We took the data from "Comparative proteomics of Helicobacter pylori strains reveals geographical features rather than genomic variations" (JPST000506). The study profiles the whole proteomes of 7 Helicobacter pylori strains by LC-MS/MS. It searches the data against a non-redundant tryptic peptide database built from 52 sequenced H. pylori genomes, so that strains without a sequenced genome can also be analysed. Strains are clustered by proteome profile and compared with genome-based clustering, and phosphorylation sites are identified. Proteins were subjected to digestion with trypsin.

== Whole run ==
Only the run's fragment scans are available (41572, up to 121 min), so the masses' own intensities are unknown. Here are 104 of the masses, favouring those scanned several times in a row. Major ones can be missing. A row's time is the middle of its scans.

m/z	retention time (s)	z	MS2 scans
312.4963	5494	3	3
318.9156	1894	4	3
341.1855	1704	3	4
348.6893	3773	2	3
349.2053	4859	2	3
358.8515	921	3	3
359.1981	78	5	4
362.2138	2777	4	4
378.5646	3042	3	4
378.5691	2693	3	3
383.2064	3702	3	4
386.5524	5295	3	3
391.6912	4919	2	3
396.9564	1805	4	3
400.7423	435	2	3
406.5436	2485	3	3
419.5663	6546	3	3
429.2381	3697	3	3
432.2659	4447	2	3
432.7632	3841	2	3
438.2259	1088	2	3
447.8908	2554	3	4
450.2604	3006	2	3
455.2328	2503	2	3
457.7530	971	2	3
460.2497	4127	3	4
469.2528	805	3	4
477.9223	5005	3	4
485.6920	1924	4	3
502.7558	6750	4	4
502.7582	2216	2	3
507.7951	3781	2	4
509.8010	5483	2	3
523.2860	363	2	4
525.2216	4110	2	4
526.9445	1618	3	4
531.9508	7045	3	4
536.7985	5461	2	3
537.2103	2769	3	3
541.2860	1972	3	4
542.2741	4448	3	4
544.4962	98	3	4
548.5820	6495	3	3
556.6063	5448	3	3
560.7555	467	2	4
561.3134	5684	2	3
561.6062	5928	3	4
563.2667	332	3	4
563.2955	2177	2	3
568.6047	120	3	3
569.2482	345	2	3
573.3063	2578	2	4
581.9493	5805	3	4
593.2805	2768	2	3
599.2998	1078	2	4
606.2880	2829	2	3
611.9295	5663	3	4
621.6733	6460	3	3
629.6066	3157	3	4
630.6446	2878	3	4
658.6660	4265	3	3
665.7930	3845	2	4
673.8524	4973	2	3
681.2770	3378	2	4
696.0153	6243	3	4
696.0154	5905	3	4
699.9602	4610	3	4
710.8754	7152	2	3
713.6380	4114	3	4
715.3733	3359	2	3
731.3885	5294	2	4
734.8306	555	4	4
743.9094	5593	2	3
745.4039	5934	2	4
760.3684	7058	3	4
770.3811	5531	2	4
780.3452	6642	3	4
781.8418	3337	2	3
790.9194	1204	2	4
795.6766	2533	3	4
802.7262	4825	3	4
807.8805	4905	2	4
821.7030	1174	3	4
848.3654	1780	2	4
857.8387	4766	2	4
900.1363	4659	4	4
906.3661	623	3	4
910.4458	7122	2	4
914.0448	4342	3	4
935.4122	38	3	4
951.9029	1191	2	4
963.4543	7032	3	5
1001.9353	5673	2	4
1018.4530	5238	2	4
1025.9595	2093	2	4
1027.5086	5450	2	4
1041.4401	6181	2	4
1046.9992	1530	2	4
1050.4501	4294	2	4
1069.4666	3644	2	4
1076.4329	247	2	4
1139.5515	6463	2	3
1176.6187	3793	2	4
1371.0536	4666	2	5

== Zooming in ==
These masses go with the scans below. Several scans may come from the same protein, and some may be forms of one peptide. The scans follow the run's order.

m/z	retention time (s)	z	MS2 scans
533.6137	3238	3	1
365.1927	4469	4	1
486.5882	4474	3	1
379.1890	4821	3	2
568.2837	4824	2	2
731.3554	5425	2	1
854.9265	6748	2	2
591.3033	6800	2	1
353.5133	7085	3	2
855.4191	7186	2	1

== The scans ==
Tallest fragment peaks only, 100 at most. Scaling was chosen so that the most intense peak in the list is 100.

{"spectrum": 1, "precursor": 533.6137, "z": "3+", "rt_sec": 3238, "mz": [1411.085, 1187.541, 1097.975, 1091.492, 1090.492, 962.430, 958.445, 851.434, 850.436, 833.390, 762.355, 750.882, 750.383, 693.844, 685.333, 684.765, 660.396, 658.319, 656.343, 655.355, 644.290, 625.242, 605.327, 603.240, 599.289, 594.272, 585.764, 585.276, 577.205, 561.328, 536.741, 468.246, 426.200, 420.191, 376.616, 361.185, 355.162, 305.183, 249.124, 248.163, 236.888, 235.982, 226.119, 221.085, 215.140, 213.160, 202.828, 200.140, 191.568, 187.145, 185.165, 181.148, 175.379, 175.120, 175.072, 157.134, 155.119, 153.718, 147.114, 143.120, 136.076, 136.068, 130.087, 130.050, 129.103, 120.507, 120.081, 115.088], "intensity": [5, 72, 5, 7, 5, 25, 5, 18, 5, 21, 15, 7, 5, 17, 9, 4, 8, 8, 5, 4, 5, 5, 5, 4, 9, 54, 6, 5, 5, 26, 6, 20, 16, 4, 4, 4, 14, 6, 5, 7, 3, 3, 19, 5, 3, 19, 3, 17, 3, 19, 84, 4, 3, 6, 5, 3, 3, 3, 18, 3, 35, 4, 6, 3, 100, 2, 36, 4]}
Interpreted peaks: 147.114 [y(1)], 248.163 [y(2)], 305.183 [y(3)], 468.246 [y(4)], 599.289 [y(5)], 762.355 [y(6)], 833.390 [y(7)], 962.430 [y(8)], 1090.492 [y(9)], 1187.541 [y(10)], 594.272 [y(10)²⁺], 658.319 [y(11)²⁺], 693.844 [y(12)²⁺], 750.383 [y(13)²⁺], 213.160 [b(2)], 129.103 [y(1)-H2O], 130.087 [y(1)-NH3], 536.741 [y(9)-H2O²⁺], 585.276 [y(10)-H2O²⁺], 585.764 [y(10)-NH3²⁺], 685.333 [y(12)-NH3²⁺], 185.165 [a(2)], 200.140 [AK internal], 226.119 [PQ internal], 355.162 [PQE internal], 426.200 [PQEA internal], 136.076 [Imm-Y], 750.882 [y(13)²⁺ M+1], 1091.492 [y(9) M+1]
Top candidate: VIAKPQEAYMYGTK, 99%

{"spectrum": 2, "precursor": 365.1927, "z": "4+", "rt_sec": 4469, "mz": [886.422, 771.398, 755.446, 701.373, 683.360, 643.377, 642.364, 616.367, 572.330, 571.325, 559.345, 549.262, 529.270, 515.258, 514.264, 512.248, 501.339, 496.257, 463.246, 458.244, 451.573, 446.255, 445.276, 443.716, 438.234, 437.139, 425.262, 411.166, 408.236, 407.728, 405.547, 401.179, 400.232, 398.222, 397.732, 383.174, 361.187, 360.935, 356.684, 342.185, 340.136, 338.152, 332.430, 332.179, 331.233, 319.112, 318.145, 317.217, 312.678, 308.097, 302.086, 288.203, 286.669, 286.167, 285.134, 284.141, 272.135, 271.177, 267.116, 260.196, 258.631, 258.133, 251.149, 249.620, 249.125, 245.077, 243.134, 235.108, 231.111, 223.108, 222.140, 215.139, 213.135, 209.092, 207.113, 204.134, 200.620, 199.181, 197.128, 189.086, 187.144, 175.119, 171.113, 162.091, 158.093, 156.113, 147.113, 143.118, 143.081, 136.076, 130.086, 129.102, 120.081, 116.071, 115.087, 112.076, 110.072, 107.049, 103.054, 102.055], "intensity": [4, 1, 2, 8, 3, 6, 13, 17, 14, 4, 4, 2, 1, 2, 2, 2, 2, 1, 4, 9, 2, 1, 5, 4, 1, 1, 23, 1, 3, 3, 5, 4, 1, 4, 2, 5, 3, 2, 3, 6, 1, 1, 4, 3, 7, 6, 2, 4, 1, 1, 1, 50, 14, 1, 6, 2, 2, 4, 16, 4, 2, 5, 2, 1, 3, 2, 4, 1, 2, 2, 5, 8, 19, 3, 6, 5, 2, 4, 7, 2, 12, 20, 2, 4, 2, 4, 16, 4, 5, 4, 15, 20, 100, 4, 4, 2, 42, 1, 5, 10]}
Interpreted peaks: 175.119 [y(1)], 288.203 [y(2)], 425.262 [y(3)], 213.135 [y(3)²⁺], 572.330 [y(4)], 286.669 [y(4)²⁺], 701.373 [y(5)], 407.728 [y(6)²⁺], 405.547 [y(9)³⁺], 400.232 [b(3)], 200.620 [b(3)²⁺], 515.258 [b(4)], 258.133 [b(4)²⁺], 886.422 [b(7)], 443.716 [b(7)²⁺], 158.093 [y(1)-NH3], 271.177 [y(2)-NH3], 408.236 [y(3)-NH3], 683.360 [y(5)-H2O], 342.185 [y(5)-H2O²⁺], 463.246 [y(7)-H2O²⁺], 249.125 [b(4)-H2O²⁺], 249.620 [b(4)-NH3²⁺], 360.935 [prec-NH3⁴⁺], 215.139 [EL-CO internal], 243.134 [EL internal], 245.077 [DE internal], 251.149 [HL internal], 272.135 [RD internal], 285.134 [FH internal], 398.222 [FHL internal], 401.179 [RDE internal], 514.264 [RDEL internal], 529.270 [KRDE internal], 102.055 [Imm-E], 110.072 [Imm-H], 120.081 [Imm-F]
Top candidate: DKRDELEFHLR, 99%

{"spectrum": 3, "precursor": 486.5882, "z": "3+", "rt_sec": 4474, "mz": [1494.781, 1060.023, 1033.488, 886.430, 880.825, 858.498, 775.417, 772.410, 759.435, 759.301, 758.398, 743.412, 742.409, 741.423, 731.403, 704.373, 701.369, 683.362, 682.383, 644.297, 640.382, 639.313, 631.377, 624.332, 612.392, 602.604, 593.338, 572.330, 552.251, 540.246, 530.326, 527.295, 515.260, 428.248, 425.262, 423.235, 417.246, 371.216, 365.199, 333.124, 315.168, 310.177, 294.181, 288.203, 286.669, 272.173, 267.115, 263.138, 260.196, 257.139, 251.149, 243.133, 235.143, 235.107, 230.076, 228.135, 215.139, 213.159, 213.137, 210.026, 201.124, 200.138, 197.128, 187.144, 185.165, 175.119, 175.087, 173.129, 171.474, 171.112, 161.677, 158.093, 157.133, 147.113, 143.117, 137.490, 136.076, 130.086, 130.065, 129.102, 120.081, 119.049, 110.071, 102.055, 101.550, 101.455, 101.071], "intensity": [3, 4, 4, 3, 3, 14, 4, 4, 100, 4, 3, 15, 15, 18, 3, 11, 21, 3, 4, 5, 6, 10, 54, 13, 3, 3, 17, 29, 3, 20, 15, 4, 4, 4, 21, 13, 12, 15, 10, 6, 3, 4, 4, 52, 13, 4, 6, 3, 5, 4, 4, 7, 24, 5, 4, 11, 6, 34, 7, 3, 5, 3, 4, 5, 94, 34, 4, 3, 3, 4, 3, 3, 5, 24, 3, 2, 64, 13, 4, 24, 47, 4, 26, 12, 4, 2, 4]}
Same neutral mass as scan 2, at another charge and at about the same time. The peaks in common include that scan's b(7), y(1), y(2), y(3), y(3)²⁺, y(4), y(4)²⁺ and y(5).
Interpreted peaks: 175.119 [y(1)], 288.203 [y(2)], 425.262 [y(3)], 213.137 [y(3)²⁺], 572.330 [y(4)], 286.669 [y(4)²⁺], 701.369 [y(5)], 515.260 [b(4)], 644.297 [b(5)], 886.430 [b(7)], 1033.488 [b(8)], 158.093 [y(1)-NH3], 683.362 [y(5)-H2O], 102.055 [Imm-E], 110.071 [Imm-H], 120.081 [Imm-F]
Top candidate: DKRDELEFHLR, 99%
Probably co-isolated: IVQTLELR, 2+, precursor 486.30. Ions: 213.159 [b(2)], 417.246 [y(3)], 530.326 [y(4)], 631.377 [y(5)], 759.435 [y(6)], 858.498 [y(7)]

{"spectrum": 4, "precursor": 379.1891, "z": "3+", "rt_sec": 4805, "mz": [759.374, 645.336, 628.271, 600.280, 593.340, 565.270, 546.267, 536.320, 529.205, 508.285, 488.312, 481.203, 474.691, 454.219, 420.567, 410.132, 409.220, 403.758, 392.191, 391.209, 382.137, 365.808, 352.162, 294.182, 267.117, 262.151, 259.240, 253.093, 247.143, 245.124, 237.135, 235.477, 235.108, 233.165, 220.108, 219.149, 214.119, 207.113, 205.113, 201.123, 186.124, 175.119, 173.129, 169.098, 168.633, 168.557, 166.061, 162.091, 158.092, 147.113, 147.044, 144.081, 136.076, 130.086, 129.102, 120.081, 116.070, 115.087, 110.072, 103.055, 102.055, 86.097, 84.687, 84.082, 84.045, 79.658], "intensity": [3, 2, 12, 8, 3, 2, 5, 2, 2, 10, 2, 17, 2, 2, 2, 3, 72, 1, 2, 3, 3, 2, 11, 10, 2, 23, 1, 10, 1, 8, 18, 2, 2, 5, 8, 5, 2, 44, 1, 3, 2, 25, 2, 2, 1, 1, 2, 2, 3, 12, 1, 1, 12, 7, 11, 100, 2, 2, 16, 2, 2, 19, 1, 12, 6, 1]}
Interpreted peaks: 175.119 [y(1)], 262.151 [y(2)], 409.220 [y(3)], 205.113 [y(3)²⁺], 508.285 [y(4)], 237.135 [b(2)], 352.162 [b(3)], 481.203 [b(4)], 628.271 [b(5)], 158.092 [y(1)-NH3], 245.124 [y(2)-NH3], 391.209 [y(3)-H2O], 392.191 [y(3)-NH3], 600.280 [a(5)], 207.113 [FS-CO internal], 219.149 [FV-CO internal], 235.108 [FS internal], 247.143 [FV internal], 253.093 [HD internal], 382.137 [HDE internal], 529.205 [HDEF internal], 84.045 [Imm-E-H2O], 102.055 [Imm-E], 110.072 [Imm-H], 120.081 [Imm-F]
Top candidate: VHDEFVFSR, 99%

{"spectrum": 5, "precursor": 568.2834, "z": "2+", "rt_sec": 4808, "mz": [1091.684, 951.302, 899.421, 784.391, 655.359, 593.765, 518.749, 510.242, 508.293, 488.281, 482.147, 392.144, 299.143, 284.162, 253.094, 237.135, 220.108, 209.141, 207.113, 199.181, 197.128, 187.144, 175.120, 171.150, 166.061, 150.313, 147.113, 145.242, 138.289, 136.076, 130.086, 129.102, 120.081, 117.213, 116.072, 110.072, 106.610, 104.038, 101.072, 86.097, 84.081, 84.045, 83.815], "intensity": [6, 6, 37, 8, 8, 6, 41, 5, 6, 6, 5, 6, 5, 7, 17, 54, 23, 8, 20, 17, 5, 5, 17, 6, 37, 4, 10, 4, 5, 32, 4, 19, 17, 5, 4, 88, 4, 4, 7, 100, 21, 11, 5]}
Same neutral mass as scan 4, in a different charge state and at about the same time. The peaks in common include that scan's b(2), y(1) and y(4).
Interpreted peaks: 175.120 [y(1)], 508.293 [y(4)], 655.359 [y(5)], 784.391 [y(6)], 899.421 [y(7)], 518.749 [y(8)²⁺], 237.135 [b(2)], 510.242 [y(8)-NH3²⁺], 209.141 [a(2)], 253.094 [HD internal], 392.144 [DEF internal], 84.045 [Imm-E-H2O], 110.072 [Imm-H], 120.081 [Imm-F]
Top candidate: VHDEFVFSR, 90%

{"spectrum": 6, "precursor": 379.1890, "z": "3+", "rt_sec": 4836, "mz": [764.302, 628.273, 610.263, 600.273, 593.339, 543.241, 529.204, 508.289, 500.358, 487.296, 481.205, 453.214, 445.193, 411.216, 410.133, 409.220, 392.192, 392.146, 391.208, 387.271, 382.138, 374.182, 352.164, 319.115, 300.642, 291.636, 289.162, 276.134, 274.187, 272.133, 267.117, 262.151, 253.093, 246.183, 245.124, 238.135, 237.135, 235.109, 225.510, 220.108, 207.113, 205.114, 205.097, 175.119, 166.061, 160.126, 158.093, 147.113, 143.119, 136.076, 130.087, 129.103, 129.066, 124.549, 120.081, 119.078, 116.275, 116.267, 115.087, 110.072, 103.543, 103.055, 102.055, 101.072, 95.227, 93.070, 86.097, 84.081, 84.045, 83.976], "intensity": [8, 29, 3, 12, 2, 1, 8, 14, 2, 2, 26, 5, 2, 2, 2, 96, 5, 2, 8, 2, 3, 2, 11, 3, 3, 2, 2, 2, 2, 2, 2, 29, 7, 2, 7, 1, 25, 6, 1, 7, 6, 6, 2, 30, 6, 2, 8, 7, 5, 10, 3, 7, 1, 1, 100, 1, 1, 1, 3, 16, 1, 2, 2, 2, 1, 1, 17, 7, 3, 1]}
Same precursor as scan 4. Recurring here: scan 4's b(3), b(4), b(5), y(1), y(2), y(3), y(3)²⁺ and y(4).
Interpreted peaks: 175.119 [y(1)], 262.151 [y(2)], 409.220 [y(3)], 205.114 [y(3)²⁺], 508.289 [y(4)], 237.135 [b(2)], 352.164 [b(3)], 481.205 [b(4)], 628.273 [b(5)], 158.093 [y(1)-NH3], 245.124 [y(2)-NH3], 391.208 [y(3)-H2O], 392.192 [y(3)-NH3], 610.263 [b(5)-H2O], 207.113 [FS-CO internal], 235.109 [FS internal], 253.093 [HD internal], 382.138 [HDE internal], 392.146 [DEF internal], 529.204 [HDEF internal], 84.045 [Imm-E-H2O], 102.055 [Imm-E], 110.072 [Imm-H], 120.081 [Imm-F]
Top candidate: VHDEFVFSR, 99%

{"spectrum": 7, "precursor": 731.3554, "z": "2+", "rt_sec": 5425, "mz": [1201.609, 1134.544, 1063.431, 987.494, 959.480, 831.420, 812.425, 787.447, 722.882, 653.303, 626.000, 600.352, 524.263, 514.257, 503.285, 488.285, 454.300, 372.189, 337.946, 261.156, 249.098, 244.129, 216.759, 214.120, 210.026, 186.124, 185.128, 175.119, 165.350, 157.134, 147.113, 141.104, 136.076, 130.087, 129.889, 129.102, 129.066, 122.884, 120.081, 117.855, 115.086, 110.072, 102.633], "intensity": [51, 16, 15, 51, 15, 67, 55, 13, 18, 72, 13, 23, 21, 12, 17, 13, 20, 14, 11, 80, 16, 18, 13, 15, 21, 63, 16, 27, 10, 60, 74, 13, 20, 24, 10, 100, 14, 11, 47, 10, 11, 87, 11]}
Interpreted peaks: 175.119 [y(1)], 488.285 [y(4)], 831.420 [y(7)], 987.494 [y(9)], 1134.544 [y(10)], 214.120 [b(2)], 186.124 [a(2)]
Top candidate: NVNM[+15.9949]GVDVEAIER, 99%

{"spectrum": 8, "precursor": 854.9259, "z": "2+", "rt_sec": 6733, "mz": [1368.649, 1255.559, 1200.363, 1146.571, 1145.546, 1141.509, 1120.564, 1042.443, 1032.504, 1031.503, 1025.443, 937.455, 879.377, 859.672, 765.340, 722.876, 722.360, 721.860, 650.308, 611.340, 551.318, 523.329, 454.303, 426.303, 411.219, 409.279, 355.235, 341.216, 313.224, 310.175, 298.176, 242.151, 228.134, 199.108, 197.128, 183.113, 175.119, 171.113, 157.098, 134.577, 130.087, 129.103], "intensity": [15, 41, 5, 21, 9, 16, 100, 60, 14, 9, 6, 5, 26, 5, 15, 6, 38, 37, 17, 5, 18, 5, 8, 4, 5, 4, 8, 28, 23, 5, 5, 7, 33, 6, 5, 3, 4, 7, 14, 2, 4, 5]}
Interpreted peaks: 650.308 [y(7)], 765.340 [y(8)], 879.377 [y(9)], 1042.443 [y(10)], 1141.509 [y(11)], 1255.559 [y(12)], 1368.649 [y(13)], 157.098 [b(2)], 228.134 [b(3)], 341.216 [b(4)], 454.303 [b(5)], 130.087 [y(1)-NH3], 551.318 [b(6)-NH3], 129.103 [a(2)], 313.224 [a(4)], 242.151 [GAL internal], 355.235 [GALL internal]
Top candidate: VGALLNVYNDGSNGTSK, 99%

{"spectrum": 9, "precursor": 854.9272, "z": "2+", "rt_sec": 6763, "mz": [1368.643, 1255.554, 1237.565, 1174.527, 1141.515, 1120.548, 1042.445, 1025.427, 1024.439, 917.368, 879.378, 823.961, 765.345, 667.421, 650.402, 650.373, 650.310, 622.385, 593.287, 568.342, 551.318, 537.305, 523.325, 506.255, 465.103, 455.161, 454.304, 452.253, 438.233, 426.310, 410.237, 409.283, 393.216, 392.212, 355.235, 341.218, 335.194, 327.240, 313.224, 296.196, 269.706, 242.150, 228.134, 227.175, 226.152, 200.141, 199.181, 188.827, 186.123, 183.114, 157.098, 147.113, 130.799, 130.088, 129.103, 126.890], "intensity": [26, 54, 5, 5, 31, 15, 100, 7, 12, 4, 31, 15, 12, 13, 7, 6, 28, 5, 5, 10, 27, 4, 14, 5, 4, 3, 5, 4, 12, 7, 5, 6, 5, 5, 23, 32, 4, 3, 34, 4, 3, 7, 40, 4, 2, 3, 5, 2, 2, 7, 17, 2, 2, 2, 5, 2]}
Same precursor as scan 8. The peaks in common include scan 8's b(5), y(7), y(8), y(9), y(10), y(11), y(12) and y(13).
Interpreted peaks: 147.113 [y(1)], 335.194 [y(3)], 392.212 [y(4)], 506.255 [y(5)], 593.287 [y(6)], 650.310 [y(7)], 765.345 [y(8)], 879.378 [y(9)], 1042.445 [y(10)], 1141.515 [y(11)], 1255.554 [y(12)], 1368.643 [y(13)], 157.098 [b(2)], 228.134 [b(3)], 341.218 [b(4)], 454.304 [b(5)], 568.342 [b(6)], 667.421 [b(7)], 130.088 [y(1)-NH3], 1024.439 [y(10)-H2O], 1025.427 [y(10)-NH3], 1237.565 [y(12)-H2O], 551.318 [b(6)-NH3], 129.103 [a(2)], 200.141 [a(3)], 313.224 [a(4)], 426.310 [a(5)], 199.181 [LL-CO internal], 227.175 [LL internal], 242.150 [GAL internal], 355.235 [GALL internal]
Top candidate: VGALLNVYNDGSNGTSK, 99%

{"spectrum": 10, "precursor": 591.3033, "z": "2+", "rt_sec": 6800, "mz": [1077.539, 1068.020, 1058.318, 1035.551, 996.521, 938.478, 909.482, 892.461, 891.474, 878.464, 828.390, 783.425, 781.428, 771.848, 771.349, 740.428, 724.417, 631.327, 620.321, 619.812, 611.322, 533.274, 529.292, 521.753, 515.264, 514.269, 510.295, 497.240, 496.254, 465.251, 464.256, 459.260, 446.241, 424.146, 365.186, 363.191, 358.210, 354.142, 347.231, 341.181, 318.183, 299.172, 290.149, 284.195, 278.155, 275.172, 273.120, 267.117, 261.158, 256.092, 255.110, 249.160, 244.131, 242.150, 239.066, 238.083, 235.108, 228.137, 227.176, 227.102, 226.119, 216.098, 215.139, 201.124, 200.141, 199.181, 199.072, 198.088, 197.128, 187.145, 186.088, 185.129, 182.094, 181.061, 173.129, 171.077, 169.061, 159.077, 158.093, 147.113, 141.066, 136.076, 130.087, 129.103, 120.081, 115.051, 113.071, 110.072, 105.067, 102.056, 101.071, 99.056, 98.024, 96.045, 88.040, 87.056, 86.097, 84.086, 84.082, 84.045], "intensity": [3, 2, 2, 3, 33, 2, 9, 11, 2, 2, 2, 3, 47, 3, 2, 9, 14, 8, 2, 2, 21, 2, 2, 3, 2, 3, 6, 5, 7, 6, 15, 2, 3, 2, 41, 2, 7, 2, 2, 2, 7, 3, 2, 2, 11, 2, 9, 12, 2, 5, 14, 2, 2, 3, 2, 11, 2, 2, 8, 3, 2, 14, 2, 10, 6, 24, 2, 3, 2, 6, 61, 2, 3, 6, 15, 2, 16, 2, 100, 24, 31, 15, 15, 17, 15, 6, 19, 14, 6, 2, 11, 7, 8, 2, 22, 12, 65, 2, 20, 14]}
Interpreted peaks: 147.113 [y(1)], 278.155 [y(2)], 365.186 [y(3)], 464.256 [y(4)], 611.322 [y(5)], 781.428 [y(7)], 909.482 [y(8)], 996.521 [y(9)], 186.088 [b(2)], 273.120 [b(3)], 129.103 [y(1)-H2O], 130.087 [y(1)-NH3], 446.241 [y(4)-H2O], 891.474 [y(8)-H2O], 892.461 [y(8)-NH3], 169.061 [b(2)-NH3], 255.110 [b(3)-H2O], 256.092 [b(3)-NH3], 87.056 [a(1)], 158.093 [a(2)], 141.066 [AS-H2O internal], 159.077 [AS internal], 198.088 [SQ-H2O internal], 216.098 [SQ internal], 299.172 [QGL internal], 318.183 [GLF internal], 84.045 [Imm-Q-NH3], 84.082 [Imm-K-NH3], 86.097 [Imm-L/I], 101.071 [Imm-Q], 120.081 [Imm-F]
Top candidate: NASQGLFVSMK, 99%

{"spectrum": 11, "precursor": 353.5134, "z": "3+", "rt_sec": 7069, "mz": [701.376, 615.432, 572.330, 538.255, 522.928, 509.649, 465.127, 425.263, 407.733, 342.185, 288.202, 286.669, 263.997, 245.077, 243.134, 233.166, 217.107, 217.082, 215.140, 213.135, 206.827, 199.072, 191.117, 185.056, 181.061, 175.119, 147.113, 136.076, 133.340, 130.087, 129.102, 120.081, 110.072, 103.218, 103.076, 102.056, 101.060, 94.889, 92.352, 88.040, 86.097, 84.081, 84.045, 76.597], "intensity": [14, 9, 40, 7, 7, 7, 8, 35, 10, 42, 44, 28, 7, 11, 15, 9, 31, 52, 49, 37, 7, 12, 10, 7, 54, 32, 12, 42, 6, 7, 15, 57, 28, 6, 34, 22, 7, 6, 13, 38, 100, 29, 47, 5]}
Compared with scan 2, the neutral mass is about 399.22 Da lighter. The peaks in common include that scan's y(1), y(2), y(3), y(3)²⁺, y(4), y(4)²⁺, y(5) and y(6)²⁺.
Interpreted peaks: 175.119 [y(1)], 288.202 [y(2)], 425.263 [y(3)], 213.135 [y(3)²⁺], 572.330 [y(4)], 286.669 [y(4)²⁺], 701.376 [y(5)], 407.733 [y(6)²⁺], 245.077 [b(2)], 342.185 [y(5)-H2O²⁺], 88.040 [a(1)], 217.082 [a(2)], 215.140 [EL-CO internal], 243.134 [EL internal], 84.045 [Imm-E-H2O], 86.097 [Imm-L/I], 102.056 [Imm-E], 110.072 [Imm-H], 120.081 [Imm-F]
Top candidate: DELEFHLR, 99%

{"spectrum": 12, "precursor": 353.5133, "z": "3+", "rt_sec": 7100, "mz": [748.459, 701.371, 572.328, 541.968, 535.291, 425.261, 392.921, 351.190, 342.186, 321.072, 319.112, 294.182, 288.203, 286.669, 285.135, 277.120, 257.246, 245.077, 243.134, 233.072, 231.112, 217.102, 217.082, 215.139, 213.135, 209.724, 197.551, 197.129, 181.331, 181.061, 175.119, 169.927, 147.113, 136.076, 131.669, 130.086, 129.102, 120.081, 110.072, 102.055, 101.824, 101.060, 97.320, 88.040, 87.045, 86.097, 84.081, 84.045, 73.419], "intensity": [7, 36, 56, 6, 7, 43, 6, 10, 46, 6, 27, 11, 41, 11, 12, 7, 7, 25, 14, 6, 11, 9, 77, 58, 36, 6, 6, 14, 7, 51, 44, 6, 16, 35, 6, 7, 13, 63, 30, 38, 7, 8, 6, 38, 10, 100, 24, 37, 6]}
Same precursor as scan 11. Shared peaks include that scan's b(2), y(1), y(2), y(3), y(3)²⁺, y(4), y(4)²⁺ and y(5).
Interpreted peaks: 175.119 [y(1)], 288.203 [y(2)], 425.261 [y(3)], 213.135 [y(3)²⁺], 572.328 [y(4)], 286.669 [y(4)²⁺], 701.371 [y(5)], 351.190 [y(5)²⁺], 245.077 [b(2)], 342.186 [y(5)-H2O²⁺], 88.040 [a(1)], 217.082 [a(2)], 215.139 [EL-CO internal], 243.134 [EL internal], 277.120 [EF internal], 285.135 [FH internal], 84.045 [Imm-E-H2O], 86.097 [Imm-L/I], 102.055 [Imm-E], 110.072 [Imm-H], 120.081 [Imm-F]
Top candidate: DELEFHLR, 99%

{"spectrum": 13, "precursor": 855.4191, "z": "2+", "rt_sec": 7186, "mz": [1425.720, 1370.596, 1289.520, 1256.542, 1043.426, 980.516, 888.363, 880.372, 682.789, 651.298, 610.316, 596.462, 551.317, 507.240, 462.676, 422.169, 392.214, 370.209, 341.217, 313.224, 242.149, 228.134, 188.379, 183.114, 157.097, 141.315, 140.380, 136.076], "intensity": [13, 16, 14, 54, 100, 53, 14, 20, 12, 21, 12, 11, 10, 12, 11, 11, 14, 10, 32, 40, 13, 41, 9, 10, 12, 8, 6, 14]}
Interpreted peaks: 392.214 [y(4)], 1256.542 [y(12)], 157.097 [b(2)], 228.134 [b(3)], 341.217 [b(4)], 551.317 [b(6)-H2O], 313.224 [a(4)], 242.149 [GAL internal], 136.076 [Imm-Y]
Top candidate: VGALLDVYNDGSNGTSK, 90%

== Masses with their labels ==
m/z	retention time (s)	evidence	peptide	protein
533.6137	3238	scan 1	VIAKPQEAYMYGTK	hap1
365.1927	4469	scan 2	DKRDELEFHLR	hap1
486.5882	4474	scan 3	DKRDELEFHLR	hap1
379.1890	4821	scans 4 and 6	VHDEFVFSR	hap1
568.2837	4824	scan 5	VHDEFVFSR	hap1
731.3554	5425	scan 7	NVNM[+15.9949]GVDVEAIER	hap1
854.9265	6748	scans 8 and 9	VGALLNVYNDGSNGTSK	a variant or close relative of hap1
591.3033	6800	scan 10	NASQGLFVSMK	hap1
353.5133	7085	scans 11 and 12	DELEFHLR	hap1
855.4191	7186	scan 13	VGALLDVYNDGSNGTSK	hap1

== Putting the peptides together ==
- Scans 1, 2, 3, 4, 5, 6, 7, 8, 9, 10, 11, 12 and 13: 8 peptides of Flagellar hook-associated protein 1 (hap1, Q9AM03) or of its close relatives.